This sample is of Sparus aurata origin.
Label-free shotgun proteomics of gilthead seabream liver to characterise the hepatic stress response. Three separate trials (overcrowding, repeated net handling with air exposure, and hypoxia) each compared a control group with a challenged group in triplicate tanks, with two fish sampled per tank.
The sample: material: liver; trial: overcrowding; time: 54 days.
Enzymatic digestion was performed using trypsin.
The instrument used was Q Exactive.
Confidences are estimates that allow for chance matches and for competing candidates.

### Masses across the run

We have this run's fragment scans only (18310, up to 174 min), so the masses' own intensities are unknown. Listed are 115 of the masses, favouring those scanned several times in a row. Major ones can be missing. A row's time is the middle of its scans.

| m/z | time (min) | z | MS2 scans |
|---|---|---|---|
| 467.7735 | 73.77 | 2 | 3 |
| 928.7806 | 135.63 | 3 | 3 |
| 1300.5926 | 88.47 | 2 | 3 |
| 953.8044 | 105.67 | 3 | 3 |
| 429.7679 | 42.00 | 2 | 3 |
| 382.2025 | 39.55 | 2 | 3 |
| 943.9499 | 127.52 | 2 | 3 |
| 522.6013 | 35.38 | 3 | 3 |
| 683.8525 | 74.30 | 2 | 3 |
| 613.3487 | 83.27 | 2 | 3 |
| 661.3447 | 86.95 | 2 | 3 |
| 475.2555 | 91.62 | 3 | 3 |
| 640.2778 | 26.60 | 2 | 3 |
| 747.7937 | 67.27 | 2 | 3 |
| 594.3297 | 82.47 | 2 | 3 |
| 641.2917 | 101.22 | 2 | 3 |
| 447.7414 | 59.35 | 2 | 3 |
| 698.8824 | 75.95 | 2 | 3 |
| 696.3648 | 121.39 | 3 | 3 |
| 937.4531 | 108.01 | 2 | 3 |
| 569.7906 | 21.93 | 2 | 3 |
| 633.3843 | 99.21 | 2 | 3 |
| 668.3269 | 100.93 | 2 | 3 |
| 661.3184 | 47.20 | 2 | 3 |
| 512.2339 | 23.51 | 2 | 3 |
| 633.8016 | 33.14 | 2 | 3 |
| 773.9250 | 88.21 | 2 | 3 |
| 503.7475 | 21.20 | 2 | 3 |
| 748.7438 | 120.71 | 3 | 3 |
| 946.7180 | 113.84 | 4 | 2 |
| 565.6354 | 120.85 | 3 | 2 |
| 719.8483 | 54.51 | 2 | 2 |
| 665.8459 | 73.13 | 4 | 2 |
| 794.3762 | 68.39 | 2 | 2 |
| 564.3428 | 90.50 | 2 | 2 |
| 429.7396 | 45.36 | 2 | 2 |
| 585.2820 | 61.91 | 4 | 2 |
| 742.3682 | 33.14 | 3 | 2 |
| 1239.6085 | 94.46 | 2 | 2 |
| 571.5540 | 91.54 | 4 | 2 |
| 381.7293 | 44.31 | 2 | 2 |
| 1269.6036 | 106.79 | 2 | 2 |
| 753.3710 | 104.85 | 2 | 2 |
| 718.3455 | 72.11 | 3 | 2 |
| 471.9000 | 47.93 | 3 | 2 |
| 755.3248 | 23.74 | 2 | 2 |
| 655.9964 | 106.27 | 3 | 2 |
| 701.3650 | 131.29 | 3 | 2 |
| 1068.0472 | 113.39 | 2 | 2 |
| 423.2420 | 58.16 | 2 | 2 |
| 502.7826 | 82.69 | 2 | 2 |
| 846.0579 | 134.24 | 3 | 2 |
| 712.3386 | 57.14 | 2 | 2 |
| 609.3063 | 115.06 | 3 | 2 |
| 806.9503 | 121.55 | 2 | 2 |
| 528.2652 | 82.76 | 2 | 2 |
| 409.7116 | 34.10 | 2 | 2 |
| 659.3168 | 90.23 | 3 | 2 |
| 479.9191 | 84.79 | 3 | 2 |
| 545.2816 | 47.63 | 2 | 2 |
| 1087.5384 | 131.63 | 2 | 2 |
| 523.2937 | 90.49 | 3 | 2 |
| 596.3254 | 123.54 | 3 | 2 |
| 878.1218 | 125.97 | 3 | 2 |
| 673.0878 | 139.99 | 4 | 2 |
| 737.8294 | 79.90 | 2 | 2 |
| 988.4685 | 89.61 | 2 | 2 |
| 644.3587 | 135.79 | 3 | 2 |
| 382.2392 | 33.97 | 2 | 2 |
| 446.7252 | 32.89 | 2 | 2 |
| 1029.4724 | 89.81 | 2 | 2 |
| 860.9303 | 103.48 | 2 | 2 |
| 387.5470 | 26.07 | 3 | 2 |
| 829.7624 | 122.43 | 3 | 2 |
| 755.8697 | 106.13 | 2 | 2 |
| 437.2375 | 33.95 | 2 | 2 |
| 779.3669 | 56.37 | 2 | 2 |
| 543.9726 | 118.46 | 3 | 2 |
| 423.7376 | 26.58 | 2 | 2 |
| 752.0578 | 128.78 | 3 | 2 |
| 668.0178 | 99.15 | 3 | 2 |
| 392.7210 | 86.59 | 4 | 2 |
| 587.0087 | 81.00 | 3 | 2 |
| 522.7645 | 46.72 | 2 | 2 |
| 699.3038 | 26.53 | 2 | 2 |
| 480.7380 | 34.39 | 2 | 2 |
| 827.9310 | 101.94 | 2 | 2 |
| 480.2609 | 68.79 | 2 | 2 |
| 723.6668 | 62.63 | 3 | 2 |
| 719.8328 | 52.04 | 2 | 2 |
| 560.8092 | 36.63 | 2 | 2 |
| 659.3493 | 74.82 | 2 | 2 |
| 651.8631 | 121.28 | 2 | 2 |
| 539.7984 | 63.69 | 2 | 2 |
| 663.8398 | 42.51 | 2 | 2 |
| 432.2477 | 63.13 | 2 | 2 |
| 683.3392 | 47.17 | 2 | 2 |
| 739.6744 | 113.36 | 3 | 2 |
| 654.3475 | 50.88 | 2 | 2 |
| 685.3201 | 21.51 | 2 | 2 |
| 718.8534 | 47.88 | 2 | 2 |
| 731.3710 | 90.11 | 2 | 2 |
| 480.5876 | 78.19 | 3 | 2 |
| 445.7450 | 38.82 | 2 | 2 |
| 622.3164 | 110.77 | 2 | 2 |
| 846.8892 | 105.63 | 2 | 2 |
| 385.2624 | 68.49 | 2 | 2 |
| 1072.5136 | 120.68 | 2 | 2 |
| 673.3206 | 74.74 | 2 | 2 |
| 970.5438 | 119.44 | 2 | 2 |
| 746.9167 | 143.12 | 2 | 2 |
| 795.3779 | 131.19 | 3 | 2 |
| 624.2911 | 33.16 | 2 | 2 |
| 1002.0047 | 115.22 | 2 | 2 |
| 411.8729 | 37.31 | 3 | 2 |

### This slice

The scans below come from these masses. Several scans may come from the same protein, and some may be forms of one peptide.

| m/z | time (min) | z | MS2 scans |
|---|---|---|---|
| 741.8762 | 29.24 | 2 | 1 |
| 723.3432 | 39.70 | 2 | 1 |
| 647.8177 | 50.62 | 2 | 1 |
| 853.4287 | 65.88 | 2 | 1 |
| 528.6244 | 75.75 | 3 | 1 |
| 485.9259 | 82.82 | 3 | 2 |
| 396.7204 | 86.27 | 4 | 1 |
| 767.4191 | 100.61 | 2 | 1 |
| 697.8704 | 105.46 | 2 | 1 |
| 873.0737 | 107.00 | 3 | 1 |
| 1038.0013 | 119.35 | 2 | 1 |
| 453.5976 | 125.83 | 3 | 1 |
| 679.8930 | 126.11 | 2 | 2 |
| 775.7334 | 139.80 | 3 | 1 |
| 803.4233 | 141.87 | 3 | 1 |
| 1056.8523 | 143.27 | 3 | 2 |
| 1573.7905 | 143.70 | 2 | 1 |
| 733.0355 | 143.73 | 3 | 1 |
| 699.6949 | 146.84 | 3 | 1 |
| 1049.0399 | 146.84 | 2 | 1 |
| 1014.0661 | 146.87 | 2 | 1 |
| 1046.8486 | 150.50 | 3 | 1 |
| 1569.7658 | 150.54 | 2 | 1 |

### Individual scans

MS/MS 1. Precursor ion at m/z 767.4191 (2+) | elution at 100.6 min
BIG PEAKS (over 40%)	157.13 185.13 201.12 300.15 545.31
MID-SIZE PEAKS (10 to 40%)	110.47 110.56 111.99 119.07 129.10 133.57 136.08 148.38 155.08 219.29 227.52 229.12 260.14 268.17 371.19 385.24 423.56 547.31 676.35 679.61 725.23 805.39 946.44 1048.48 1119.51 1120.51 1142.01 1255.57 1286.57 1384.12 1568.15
Assignment: unknown

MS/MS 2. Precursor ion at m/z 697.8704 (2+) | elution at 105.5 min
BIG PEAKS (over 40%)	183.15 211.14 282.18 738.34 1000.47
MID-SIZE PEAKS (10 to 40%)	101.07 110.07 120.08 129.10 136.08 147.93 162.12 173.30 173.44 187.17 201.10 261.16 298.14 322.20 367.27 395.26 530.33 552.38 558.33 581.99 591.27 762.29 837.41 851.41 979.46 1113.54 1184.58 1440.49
Assignment: none found

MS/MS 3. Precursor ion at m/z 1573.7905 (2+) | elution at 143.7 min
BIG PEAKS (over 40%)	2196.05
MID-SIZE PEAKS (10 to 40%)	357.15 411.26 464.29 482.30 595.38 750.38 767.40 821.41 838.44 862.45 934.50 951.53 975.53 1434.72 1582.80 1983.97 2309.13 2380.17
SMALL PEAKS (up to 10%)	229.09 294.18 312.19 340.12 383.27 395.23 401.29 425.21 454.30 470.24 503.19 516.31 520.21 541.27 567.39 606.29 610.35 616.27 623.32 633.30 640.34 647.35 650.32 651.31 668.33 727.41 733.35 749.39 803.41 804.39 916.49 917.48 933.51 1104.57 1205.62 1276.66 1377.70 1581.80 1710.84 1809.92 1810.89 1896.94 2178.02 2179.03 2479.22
Assignment: NNQPTLVAIPDSSVEFGTATEISQMDIIR
Posterior probability: 0.99
Labelled peaks: b(2) at 229.09 | int(PTL-H2O) at 294.18 | int(PTL) at 312.19 | b(3)-NH3 at 340.12 | b(3) at 357.15 | y(3) at 401.29 | int(PTLV) at 411.26 | int(PTLVA) at 482.30 | y(4) at 516.31 | int(PTLVAI) at 595.38 | a(6) at 640.34 | y(5) at 647.35 | b(6)-H2O at 650.32 | b(6)-NH3 at 651.31 | b(6) at 668.33 | b(7)-H2O at 749.39 | b(7)-NH3 at 750.38 | b(7) at 767.40 | b(8)-NH3 at 821.41 | b(8) at 838.44 | y(7) at 862.45 | b(9)-H2O at 933.51 | b(9)-NH3 at 934.50 | b(9) at 951.53 | y(8) at 975.53 | y(9) at 1104.57 | y(10) at 1205.62 | y(11) at 1276.66 | y(12) at 1377.70 | y(13) at 1434.72 | y(14) at 1581.80 | y(14) isotope at 1582.80 | y(15) at 1710.84 | y(17) at 1896.94 | y(18) at 1983.97 | y(20)-H2O at 2178.02 | y(20)-NH3 at 2179.03 | y(20) at 2196.05 | y(21) at 2309.13 | y(22) at 2380.17 | y(23) at 2479.22

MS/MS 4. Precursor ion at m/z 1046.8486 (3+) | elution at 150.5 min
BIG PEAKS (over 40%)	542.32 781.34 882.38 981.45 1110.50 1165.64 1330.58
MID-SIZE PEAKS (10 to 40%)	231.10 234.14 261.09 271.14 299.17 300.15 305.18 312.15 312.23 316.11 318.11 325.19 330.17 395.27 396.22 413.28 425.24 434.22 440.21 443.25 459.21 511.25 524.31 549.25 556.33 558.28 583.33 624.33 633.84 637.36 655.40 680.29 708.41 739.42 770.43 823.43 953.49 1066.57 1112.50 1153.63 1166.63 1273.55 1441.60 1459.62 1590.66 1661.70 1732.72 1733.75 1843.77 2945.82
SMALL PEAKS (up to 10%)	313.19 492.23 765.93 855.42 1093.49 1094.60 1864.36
Assignment: VIVTEIDPINALQAAMEGYEVTTMDEASK
Posterior probability: 0.99
Labelled peaks: int(TE) at 231.10 | y(2) at 234.14 | int(ME) at 261.09 | int(QAA) at 271.14 | int(INA) at 299.17 | y(3) at 305.18 | int(VTE-H2O) at 312.15 | b(3) at 312.23 | int(ALQ) at 313.19 | int(DEA) at 316.11 | int(MEG) at 318.11 | int(PIN) at 325.19 | int(VTE) at 330.17 | b(4)-H2O at 395.27 | int(PINA) at 396.22 | b(4) at 413.28 | y(4) at 434.22 | int(DPIN) at 440.21 | int(IVTE) at 443.25 | int(TEID) at 459.21 | b(5)-H2O at 524.31 | b(5) at 542.32 | y(5) at 549.25 | int(PINALQ) at 637.36 | b(6) at 655.40 | y(6) at 680.29 | b(7) at 770.43 | y(7) at 781.34 | y(8) at 882.38 | y(9) at 981.45 | b(10) at 1094.60 | y(10) at 1110.50 | b(11) at 1165.64 | y(11) at 1273.55 | y(12) at 1330.58 | y(13)-H2O at 1441.60 | y(13) at 1459.62 | y(14) at 1590.66 | y(15) at 1661.70 | y(16) at 1732.72 | y(17)-NH3 at 1843.77

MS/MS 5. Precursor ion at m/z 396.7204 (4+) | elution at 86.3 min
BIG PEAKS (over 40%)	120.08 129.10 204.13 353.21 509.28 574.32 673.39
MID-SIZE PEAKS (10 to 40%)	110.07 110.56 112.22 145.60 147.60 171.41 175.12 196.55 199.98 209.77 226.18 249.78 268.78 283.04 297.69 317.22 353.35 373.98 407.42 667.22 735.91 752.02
Assignment: KHGSVIM[Oxidation]AAVGEAIGK
Posterior probability: 0.90
Labelled peaks: immonium H at 110.07 | y(1)-H2O at 129.10 | y(2) at 204.13 | y(3) at 317.22 | b(5) at 509.28 | y(6) at 574.32 | y(7) at 673.39

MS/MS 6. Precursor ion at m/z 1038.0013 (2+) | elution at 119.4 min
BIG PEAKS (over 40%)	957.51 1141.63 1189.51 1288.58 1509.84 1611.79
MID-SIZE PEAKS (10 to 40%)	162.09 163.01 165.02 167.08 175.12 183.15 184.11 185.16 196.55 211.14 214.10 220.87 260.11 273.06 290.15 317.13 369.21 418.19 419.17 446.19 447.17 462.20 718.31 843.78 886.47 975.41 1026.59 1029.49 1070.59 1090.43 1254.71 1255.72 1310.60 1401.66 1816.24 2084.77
Assignment: QMGFPIIVVDQEQQGDDR
Posterior probability: 0.99
Labelled peaks: y(1) at 175.12 | int(PI-CO) at 183.15 | int(PI) at 211.14 | b(2) at 260.11 | y(2) at 290.15 | b(3) at 317.13 | b(4)-H2O at 446.19 | b(4)-NH3 at 447.17 | y(4) at 462.20 | y(6) at 718.31 | y(8) at 975.41 | p-NH3²⁺ at 1029.49 | y(9) at 1090.43 | y(10) at 1189.51 | y(11) at 1288.58 | y(12) at 1401.66 | y(14) at 1611.79

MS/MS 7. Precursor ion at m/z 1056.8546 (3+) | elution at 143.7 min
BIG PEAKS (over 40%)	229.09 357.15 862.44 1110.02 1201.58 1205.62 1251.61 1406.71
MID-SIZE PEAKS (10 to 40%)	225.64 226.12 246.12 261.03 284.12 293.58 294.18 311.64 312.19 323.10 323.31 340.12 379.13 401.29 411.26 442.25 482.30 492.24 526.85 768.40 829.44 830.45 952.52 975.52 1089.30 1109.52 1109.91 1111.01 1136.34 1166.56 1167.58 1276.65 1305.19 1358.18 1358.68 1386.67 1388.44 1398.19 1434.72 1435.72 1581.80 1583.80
Assignment: NNQPTLVAIPDSSVEFGTATEISQMDIIR with a sodium ion in place of a proton (+21.982 Da) (unlocalised)
Posterior probability: 0.40
Alternatives: another sequence or form, probability 0.60
Labelled peaks: int(QP) at 226.12 | b(2) at 229.09 | int(PTL-H2O) at 294.18 | int(PTL) at 312.19 | b(3)-NH3 at 340.12 | b(3) at 357.15 | y(3) at 401.29 | int(PTLV) at 411.26 | int(PTLVA) at 482.30 | y(7) at 862.44 | y(8) at 975.52 | y(20)²⁺ at 1109.52 | y(20)²⁺ isotope at 1110.02 | b(11)-H2O at 1167.58 | y(22)²⁺ at 1201.58 | y(10) at 1205.62 | y(11) at 1276.65 | y(25)²⁺ at 1358.18 | y(25)²⁺ isotope at 1358.68 | y(26)-NH3²⁺ at 1398.19 | y(26)²⁺ at 1406.71 | y(13) at 1434.72 | y(13) isotope at 1435.72 | y(14) at 1581.80

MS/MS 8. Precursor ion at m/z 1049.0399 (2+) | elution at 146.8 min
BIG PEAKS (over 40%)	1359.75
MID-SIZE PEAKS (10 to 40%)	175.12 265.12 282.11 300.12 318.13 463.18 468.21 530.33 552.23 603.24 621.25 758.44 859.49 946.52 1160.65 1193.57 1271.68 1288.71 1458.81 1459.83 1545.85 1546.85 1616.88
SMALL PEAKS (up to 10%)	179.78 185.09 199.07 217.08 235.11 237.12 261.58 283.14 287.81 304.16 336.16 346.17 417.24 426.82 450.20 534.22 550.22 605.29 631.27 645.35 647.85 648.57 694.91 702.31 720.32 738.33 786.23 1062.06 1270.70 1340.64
Assignment: DTTYASVAQITSTLDLLER
Posterior probability: 0.99
Labelled peaks: y(1) at 175.12 | b(2)-H2O at 199.07 | b(2) at 217.08 | int(YA) at 235.11 | int(TY-CO) at 237.12 | int(TY) at 265.12 | b(3)-H2O at 300.12 | y(2) at 304.16 | b(3) at 318.13 | int(TYA) at 336.16 | y(3) at 417.24 | b(4)-H2O at 463.18 | y(4) at 530.33 | b(5)-H2O at 534.22 | b(5) at 552.23 | b(6)-H2O at 621.25 | y(5) at 645.35 | b(7)-H2O at 720.32 | b(7) at 738.33 | y(6) at 758.44 | y(7) at 859.49 | y(8) at 946.52 | y(10) at 1160.65 | y(11)-H2O at 1270.70 | y(11)-NH3 at 1271.68 | y(11) at 1288.71 | y(12) at 1359.75 | y(13) at 1458.81 | y(13) isotope at 1459.83 | y(14) at 1545.85 | y(14) isotope at 1546.85 | y(15) at 1616.88

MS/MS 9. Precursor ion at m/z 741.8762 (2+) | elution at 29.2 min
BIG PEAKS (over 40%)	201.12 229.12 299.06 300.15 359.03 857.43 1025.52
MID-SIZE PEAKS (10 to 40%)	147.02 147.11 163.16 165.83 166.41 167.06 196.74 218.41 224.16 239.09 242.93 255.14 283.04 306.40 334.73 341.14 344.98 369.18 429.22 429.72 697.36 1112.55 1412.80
Assignment: VEAASPAPVEGDAAAK
Posterior probability: 0.90
Labelled peaks: y(1) at 147.11 | a(2) at 201.12 | b(2) at 229.12 | b(3) at 300.15 | y(9)²⁺ at 429.22 | y(9) at 857.43 | y(11) at 1025.52 | y(12) at 1112.55

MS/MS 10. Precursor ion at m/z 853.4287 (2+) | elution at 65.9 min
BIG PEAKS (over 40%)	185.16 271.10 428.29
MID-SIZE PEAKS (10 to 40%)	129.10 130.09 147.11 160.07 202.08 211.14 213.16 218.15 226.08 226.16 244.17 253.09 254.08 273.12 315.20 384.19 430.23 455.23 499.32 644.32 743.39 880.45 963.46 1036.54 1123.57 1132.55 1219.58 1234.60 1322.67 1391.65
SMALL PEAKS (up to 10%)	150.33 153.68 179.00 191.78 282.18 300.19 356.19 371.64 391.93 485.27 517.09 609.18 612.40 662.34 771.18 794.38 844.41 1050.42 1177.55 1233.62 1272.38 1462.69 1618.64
Assignment: unassigned

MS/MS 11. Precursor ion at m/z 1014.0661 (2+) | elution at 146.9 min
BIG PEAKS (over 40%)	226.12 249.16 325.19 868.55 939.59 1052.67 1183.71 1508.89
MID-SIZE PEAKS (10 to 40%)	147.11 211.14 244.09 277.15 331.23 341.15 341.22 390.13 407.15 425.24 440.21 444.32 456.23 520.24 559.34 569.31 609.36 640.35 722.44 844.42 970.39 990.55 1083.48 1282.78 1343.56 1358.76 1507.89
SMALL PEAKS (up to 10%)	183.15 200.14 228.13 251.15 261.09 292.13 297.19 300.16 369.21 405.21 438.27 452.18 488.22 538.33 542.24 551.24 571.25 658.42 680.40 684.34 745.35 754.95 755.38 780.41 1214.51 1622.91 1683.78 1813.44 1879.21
Assignment: IYQDPQVMLAPLVDIALK
Posterior probability: 0.99
Labelled peaks: y(1) at 147.11 | int(PL-CO) at 183.15 | int(QV-CO) at 200.14 | int(PL) at 211.14 | int(PQ) at 226.12 | int(QV) at 228.13 | int(QD) at 244.09 | a(2) at 249.16 | b(2) at 277.15 | int(YQ) at 292.13 | int(DIA) at 300.16 | int(PQV) at 325.19 | y(3) at 331.23 | int(QDP) at 341.15 | b(3) at 405.21 | int(YQD) at 407.15 | int(PLVD) at 425.24 | int(DPQV) at 440.21 | y(4) at 444.32 | int(PQVM) at 456.23 | b(4) at 520.24 | int(PLVDI) at 538.33 | y(5) at 559.34 | int(PQVML) at 569.31 | int(PLVDIA) at 609.36 | int(PQVMLA) at 640.35 | y(6) at 658.42 | b(6) at 745.35 | b(7) at 844.42 | y(8) at 868.55 | y(9) at 939.59 | y(10) at 1052.67 | y(11) at 1183.71 | y(12) at 1282.78 | y(14) at 1507.89 | y(14) isotope at 1508.89 | y(15) at 1622.91
Likely co-fragmented peptide: HLEGMSDEAIMELNLPTGIPILYELDK, charge 3, m/z 1014.51; its peaks: b(2) at 251.15 | y(6) at 780.41 | b(9) at 970.39 | y(8) at 990.55 | b(10) at 1083.48 | b(11) at 1214.51 | b(12) at 1343.56 | y(12) at 1358.76 | b(15) at 1683.78

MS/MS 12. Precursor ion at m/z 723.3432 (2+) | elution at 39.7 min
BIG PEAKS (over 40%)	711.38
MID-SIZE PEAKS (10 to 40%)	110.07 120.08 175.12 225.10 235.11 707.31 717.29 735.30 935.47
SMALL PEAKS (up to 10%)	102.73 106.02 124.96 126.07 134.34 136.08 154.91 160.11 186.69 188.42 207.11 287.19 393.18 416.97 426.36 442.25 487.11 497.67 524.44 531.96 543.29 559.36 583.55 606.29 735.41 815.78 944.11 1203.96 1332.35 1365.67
Assignment: SFFESHPAPAAER
Posterior probability: 0.90
Labelled peaks: immonium H at 110.07 | immonium F at 120.08 | y(1) at 175.12 | a(2) at 207.11 | int(SH) at 225.10 | b(2) at 235.11 | int(SHPA) at 393.18 | y(5) at 543.29 | y(11)²⁺ at 606.29 | a(6) at 707.31 | y(7) at 711.38 | b(6)-H2O at 717.29 | b(6) at 735.30 | y(9) at 935.47

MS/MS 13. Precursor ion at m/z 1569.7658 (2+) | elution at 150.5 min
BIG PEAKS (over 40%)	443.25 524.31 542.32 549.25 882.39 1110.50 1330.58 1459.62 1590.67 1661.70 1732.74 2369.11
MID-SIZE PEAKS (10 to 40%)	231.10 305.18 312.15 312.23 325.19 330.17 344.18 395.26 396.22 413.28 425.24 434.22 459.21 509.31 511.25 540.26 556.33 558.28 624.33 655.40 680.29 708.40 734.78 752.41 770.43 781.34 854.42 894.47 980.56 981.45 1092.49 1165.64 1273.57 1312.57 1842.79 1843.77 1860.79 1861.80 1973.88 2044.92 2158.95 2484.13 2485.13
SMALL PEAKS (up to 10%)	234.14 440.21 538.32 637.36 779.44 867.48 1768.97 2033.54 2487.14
Same neutral mass as scan 4, at another charge and at about the same time. The peaks in common include that scan's y(9), y(10), y(11), y(12), y(13), y(14), y(15) and y(16).
Assignment: VIVTEIDPINALQAAMEGYEVTTMDEASK
Posterior probability: 0.99
Labelled peaks: int(TE) at 231.10 | y(2) at 234.14 | y(3) at 305.18 | int(VTE-H2O) at 312.15 | b(3) at 312.23 | int(PIN) at 325.19 | int(VTE) at 330.17 | int(TEI) at 344.18 | b(4)-H2O at 395.26 | int(PINA) at 396.22 | b(4) at 413.28 | y(4) at 434.22 | int(DPIN) at 440.21 | int(IVTE) at 443.25 | int(TEID) at 459.21 | int(PINAL) at 509.31 | b(5)-H2O at 524.31 | b(5) at 542.32 | y(5) at 549.25 | int(PINALQ) at 637.36 | b(6) at 655.40 | y(6) at 680.29 | b(7)-H2O at 752.41 | b(7) at 770.43 | y(7) at 781.34 | b(8) at 867.48 | y(8) at 882.39 | b(9) at 980.56 | y(9) at 981.45 | y(10)-H2O at 1092.49 | y(10) at 1110.50 | b(11) at 1165.64 | y(11) at 1273.57 | y(12)-H2O at 1312.57 | y(12) at 1330.58 | y(13) at 1459.62 | y(14) at 1590.67 | y(15) at 1661.70 | y(16) at 1732.74 | y(17)-H2O at 1842.79 | y(17)-NH3 at 1843.77 | y(17) at 1860.79 | y(17) isotope at 1861.80 | y(18) at 1973.88 | y(19) at 2044.92 | y(20) at 2158.95 | y(22) at 2369.11 | y(23) at 2484.13 | y(23) isotope at 2485.13

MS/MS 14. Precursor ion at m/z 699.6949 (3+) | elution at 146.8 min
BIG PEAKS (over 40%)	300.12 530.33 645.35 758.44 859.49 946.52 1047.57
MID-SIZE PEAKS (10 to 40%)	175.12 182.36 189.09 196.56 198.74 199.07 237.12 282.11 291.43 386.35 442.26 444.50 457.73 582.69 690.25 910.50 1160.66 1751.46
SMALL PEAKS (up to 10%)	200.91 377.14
Same neutral mass as scan 8, at another charge and at about the same time. The peaks in common include scan 8's y(1), y(4), y(5), y(6), y(7), y(8) and y(10).
Assignment: DTTYASVAQITSTLDLLER
Posterior probability: 0.90
Labelled peaks: y(1) at 175.12 | a(2) at 189.09 | b(2)-H2O at 199.07 | b(3)-H2O at 300.12 | y(4) at 530.33 | y(5) at 645.35 | y(6) at 758.44 | y(7) at 859.49 | y(8) at 946.52 | y(9) at 1047.57 | y(10) at 1160.66

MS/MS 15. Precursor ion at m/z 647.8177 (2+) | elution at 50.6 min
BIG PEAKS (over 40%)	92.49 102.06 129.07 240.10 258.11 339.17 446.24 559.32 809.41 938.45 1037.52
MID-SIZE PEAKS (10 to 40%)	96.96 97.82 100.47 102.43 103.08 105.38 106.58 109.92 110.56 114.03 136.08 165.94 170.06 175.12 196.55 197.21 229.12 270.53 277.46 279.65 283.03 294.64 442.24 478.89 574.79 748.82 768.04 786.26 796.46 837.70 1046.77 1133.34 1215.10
Assignment: EQVEYSLAAER
Posterior probability: 0.99
Labelled peaks: a(1) at 102.06 | immonium Y at 136.08 | y(1) at 175.12 | int(VE) at 229.12 | b(2)-H2O at 240.10 | b(2) at 258.11 | b(3)-H2O at 339.17 | y(4) at 446.24 | y(5) at 559.32 | y(7) at 809.41 | y(8) at 938.45 | y(9) at 1037.52

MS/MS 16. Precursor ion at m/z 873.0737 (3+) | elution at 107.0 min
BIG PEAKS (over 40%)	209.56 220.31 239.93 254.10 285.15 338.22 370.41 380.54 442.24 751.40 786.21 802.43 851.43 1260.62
Assignment: NGLDSAYSTYTSPWGTNPSQETIK
Posterior probability: 0.60
Alternatives: another sequence or form, probability 0.40
Labelled peaks: b(3) at 285.15 | y(7) at 802.43 | y(11) at 1260.62

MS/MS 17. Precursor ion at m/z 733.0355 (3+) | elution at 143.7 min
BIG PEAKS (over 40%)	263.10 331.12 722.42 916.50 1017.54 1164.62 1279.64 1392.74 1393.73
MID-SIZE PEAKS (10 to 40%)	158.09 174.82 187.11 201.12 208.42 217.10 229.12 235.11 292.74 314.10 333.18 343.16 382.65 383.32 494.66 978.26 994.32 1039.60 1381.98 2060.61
Assignment: FDLSQDVIDFTGHSLALYR
Posterior probability: 0.90
Labelled peaks: int(LS) at 201.12 | int(DL) at 229.12 | a(2) at 235.11 | b(2) at 263.10 | int(SQD) at 331.12 | int(QDV) at 343.16 | y(6) at 722.42 | y(8) at 916.50 | y(9) at 1017.54 | y(10) at 1164.62 | y(11) at 1279.64 | y(12) at 1392.74

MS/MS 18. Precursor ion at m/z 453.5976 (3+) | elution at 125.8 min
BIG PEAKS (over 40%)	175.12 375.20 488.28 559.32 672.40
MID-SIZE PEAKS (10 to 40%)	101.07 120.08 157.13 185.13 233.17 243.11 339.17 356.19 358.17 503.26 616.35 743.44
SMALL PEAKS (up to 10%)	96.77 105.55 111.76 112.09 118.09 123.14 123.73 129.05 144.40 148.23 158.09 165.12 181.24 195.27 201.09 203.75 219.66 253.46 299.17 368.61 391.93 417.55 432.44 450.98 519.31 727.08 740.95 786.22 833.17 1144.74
Assignment: FLQNLALALAER
Posterior probability: 0.99
Labelled peaks: immonium Q at 101.07 | immonium R-NH3 at 112.09 | immonium F at 120.08 | int(LA-CO) at 157.13 | y(1)-NH3 at 158.09 | y(1) at 175.12 | int(LA) at 185.13 | int(AE) at 201.09 | a(2) at 233.17 | int(QN) at 243.11 | int(NLA) at 299.17 | int(LQN) at 356.19 | y(3)-NH3 at 358.17 | y(3) at 375.20 | y(4) at 488.28 | b(4) at 503.26 | y(5) at 559.32 | b(5) at 616.35 | y(6) at 672.40 | y(7) at 743.44

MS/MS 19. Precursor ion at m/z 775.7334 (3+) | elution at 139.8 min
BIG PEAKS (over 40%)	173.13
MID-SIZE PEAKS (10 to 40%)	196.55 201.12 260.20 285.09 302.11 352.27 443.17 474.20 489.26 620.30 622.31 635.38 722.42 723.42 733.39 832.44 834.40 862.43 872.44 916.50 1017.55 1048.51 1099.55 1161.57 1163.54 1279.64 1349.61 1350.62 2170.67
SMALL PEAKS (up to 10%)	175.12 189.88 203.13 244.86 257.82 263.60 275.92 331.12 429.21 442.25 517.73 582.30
Relative to scan 17, this peptide measures about 128.09 Da heavier. Recurring here: that scan's y(6), y(8), y(9) and y(11).
Assignment: KFDLSQDVIDFTGHSLALYR
Posterior probability: 0.90
Labelled peaks: y(1) at 175.12 | int(SQD) at 331.12 | y(5) at 635.38 | y(6) at 722.42 | b(7) at 834.40 | y(8) at 916.50 | y(9) at 1017.55 | b(10) at 1161.57 | y(11) at 1279.64

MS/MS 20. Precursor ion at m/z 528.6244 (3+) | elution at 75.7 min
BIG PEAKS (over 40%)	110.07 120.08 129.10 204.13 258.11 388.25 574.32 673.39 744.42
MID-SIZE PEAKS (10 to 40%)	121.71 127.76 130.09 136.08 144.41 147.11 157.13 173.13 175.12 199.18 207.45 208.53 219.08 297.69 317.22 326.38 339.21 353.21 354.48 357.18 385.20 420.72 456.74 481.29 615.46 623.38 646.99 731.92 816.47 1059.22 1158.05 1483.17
Same neutral mass as scan 5, in a different charge state, but 11 min earlier. The peaks in common include that scan's y(2), y(3), y(6) and y(7).
Assignment: KHGSVIM[Oxidation]AAVGEAIGK
Posterior probability: 0.99
Labelled peaks: immonium H at 110.07 | y(1)-H2O at 129.10 | y(1)-NH3 at 130.09 | y(1) at 147.11 | y(2) at 204.13 | int(M[Oxidation]A) at 219.08 | int(GEA) at 258.11 | y(3) at 317.22 | int(AVGE) at 357.18 | b(7)²⁺ at 385.20 | y(4) at 388.25 | b(8)²⁺ at 420.72 | y(6) at 574.32 | y(7) at 673.39 | y(8) at 744.42

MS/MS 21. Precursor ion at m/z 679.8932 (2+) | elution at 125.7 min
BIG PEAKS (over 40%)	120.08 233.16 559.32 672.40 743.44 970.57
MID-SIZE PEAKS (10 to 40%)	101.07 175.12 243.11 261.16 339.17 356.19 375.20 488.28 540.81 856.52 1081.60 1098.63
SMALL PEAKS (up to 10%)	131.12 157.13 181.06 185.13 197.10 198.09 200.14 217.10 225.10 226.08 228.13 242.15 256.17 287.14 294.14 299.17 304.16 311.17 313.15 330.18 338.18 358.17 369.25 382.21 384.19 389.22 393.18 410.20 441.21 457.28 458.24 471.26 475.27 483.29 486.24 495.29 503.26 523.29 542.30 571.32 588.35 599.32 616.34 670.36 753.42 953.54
The same neutral mass as scan 18, at another charge and at about the same time. The peaks in common include that scan's b(4), b(5), y(1), y(3), y(4), y(5), y(6) and y(7).
Assignment: FLQNLALALAER
Posterior probability: 0.99
Labelled peaks: immonium Q at 101.07 | immonium F at 120.08 | int(LA-CO) at 157.13 | y(1) at 175.12 | int(LA) at 185.13 | int(NL-CO) at 200.14 | int(NL) at 228.13 | a(2) at 233.16 | int(LQ) at 242.15 | int(QN) at 243.11 | int(ALA) at 256.17 | b(2) at 261.16 | y(2)-NH3 at 287.14 | int(NLA) at 299.17 | y(2) at 304.16 | int(LQN) at 356.19 | y(3)-NH3 at 358.17 | int(LALA) at 369.25 | y(3) at 375.20 | b(3) at 389.22 | y(4)-NH3 at 471.26 | a(4) at 475.27 | b(4)-NH3 at 486.24 | y(4) at 488.28 | b(4) at 503.26 | y(10)-H2O²⁺ at 540.81 | y(5)-NH3 at 542.30 | y(5) at 559.32 | a(5) at 588.35 | b(5)-NH3 at 599.32 | b(5) at 616.34 | b(6)-NH3 at 670.36 | y(6) at 672.40 | y(7) at 743.44 | y(8) at 856.52 | y(9)-NH3 at 953.54 | y(9) at 970.57 | y(10)-NH3 at 1081.60 | y(10) at 1098.63

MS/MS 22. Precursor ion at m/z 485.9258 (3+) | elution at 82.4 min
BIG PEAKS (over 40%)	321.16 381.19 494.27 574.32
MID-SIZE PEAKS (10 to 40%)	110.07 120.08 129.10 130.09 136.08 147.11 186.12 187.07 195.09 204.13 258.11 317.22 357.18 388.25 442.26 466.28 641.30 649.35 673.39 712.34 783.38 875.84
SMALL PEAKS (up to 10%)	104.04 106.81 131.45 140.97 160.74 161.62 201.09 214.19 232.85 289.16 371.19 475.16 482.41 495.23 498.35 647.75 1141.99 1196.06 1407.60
Relative to scan 20, this peptide measures about 128.10 Da lighter. The peaks in common include scan 20's y(1), y(2), y(3), y(4), y(6) and y(7). Moved by the same mass, divided by the ion's charge: that scan's b(7)²⁺ to 321.16 (b(6)²⁺ here).
Assignment: HGSVIM[Oxidation]AAVGEAIGK
Posterior probability: 0.99
Labelled peaks: immonium H at 110.07 | y(1)-H2O at 129.10 | y(1)-NH3 at 130.09 | y(1) at 147.11 | y(2)-H2O at 186.12 | int(GE) at 187.07 | b(2) at 195.09 | int(EA) at 201.09 | y(2) at 204.13 | int(GEA) at 258.11 | y(3) at 317.22 | b(6)²⁺ at 321.16 | int(AVGE) at 357.18 | int(GEAI) at 371.19 | b(4) at 381.19 | y(4) at 388.25 | a(5) at 466.28 | b(5) at 494.27 | y(6) at 574.32 | b(6) at 641.30 | y(7) at 673.39 | b(7) at 712.34 | b(8) at 783.38

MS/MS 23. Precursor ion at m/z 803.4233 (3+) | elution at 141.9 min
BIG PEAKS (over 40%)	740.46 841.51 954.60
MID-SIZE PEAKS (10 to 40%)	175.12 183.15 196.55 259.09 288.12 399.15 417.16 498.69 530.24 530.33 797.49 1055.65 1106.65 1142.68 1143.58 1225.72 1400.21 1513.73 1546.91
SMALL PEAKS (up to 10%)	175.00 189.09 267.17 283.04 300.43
Assignment: SAEELYTSLGNTSTITPLLLER
Posterior probability: 0.90
Labelled peaks: y(1) at 175.12 | int(TS) at 189.09 | int(EE) at 259.09 | b(3) at 288.12 | b(4)-H2O at 399.15 | b(4) at 417.16 | b(5) at 530.24 | y(4) at 530.33 | y(6) at 740.46 | y(7) at 841.51 | y(8) at 954.60 | y(9) at 1055.65 | y(10) at 1142.68 | y(11)-H2O at 1225.72

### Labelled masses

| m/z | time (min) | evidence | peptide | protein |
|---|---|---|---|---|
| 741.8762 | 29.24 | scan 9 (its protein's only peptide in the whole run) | VEAASPAPVEGDAAAK | marcksa (rests on one peptide) |
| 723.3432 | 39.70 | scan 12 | SFFESHPAPAAER | NPEPPS |
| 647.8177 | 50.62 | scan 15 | EQVEYSLAAER | ACOT11 |
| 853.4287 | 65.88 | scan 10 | not assigned | - |
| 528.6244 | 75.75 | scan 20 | KHGSVIM[Oxidation]AAVGEAIGK | Alpha-2 globin (Q19LH2) |
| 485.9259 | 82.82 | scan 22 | HGSVIM[Oxidation]AAVGEAIGK | Alpha-2 globin (Q19LH2) |
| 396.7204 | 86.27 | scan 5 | KHGSVIM[Oxidation]AAVGEAIGK | Alpha-2 globin (Q19LH2) |
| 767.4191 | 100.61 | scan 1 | not assigned | - |
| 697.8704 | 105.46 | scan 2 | not assigned | - |
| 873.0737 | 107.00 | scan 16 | NGLDSAYSTYTSPWGTNPSQETIK (uncertain) | CEL, if the peptide is right |
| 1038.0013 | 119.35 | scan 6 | QMGFPIIVVDQEQQGDDR | NPEPPS |
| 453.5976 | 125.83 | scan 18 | FLQNLALALAER | Alpha-2 globin (Q19LH2) |
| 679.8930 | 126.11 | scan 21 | FLQNLALALAER | Alpha-2 globin (Q19LH2) |
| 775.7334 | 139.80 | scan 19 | KFDLSQDVIDFTGHSLALYR | GDI2 |
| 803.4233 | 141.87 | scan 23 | SAEELYTSLGNTSTITPLLLER | plin3 |
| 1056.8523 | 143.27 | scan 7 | NNQPTLVAIPDSSVEFGTATEISQMDIIR plus a sodium ion in place of a proton (+21.982 Da), site not determined (only a guess) | Metalloendopeptidase (A0A671XG76), if the peptide is right |
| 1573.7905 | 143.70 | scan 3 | NNQPTLVAIPDSSVEFGTATEISQMDIIR | Metalloendopeptidase (A0A671XG76) |
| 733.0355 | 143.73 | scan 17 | FDLSQDVIDFTGHSLALYR | GDI2 |
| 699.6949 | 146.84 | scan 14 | DTTYASVAQITSTLDLLER | plin3 |
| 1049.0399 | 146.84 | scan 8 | DTTYASVAQITSTLDLLER | plin3 |
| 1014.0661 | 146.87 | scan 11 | IYQDPQVMLAPLVDIALK | efcab7 |
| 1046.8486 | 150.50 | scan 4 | VIVTEIDPINALQAAMEGYEVTTMDEASK | AHCY |
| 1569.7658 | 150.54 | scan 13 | VIVTEIDPINALQAAMEGYEVTTMDEASK | AHCY |

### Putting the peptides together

- Scans 5, 18, 20, 21 and 22: 3 peptides of Alpha-2 globin (Q19LH2). These scans cover residues 59-74 and 130-141 of its 143 residues.
- Scans 6 and 12: 2 peptides of Aminopeptidase (NPEPPS, A0A671TTU8). These scans cover residues 522-539 and 892-904 of its 939 residues.
- Scans 8, 14 and 23: 2 peptides of Perilipin (plin3, A0A671XBN6). These scans cover residues 241-259 and 352-373 of its 426 residues.
- Scans 17 and 19: 2 peptides of Rab GDP dissociation inhibitor (GDI2, A0A671WSN2). These scans cover residues 174-193 of its 446 residues.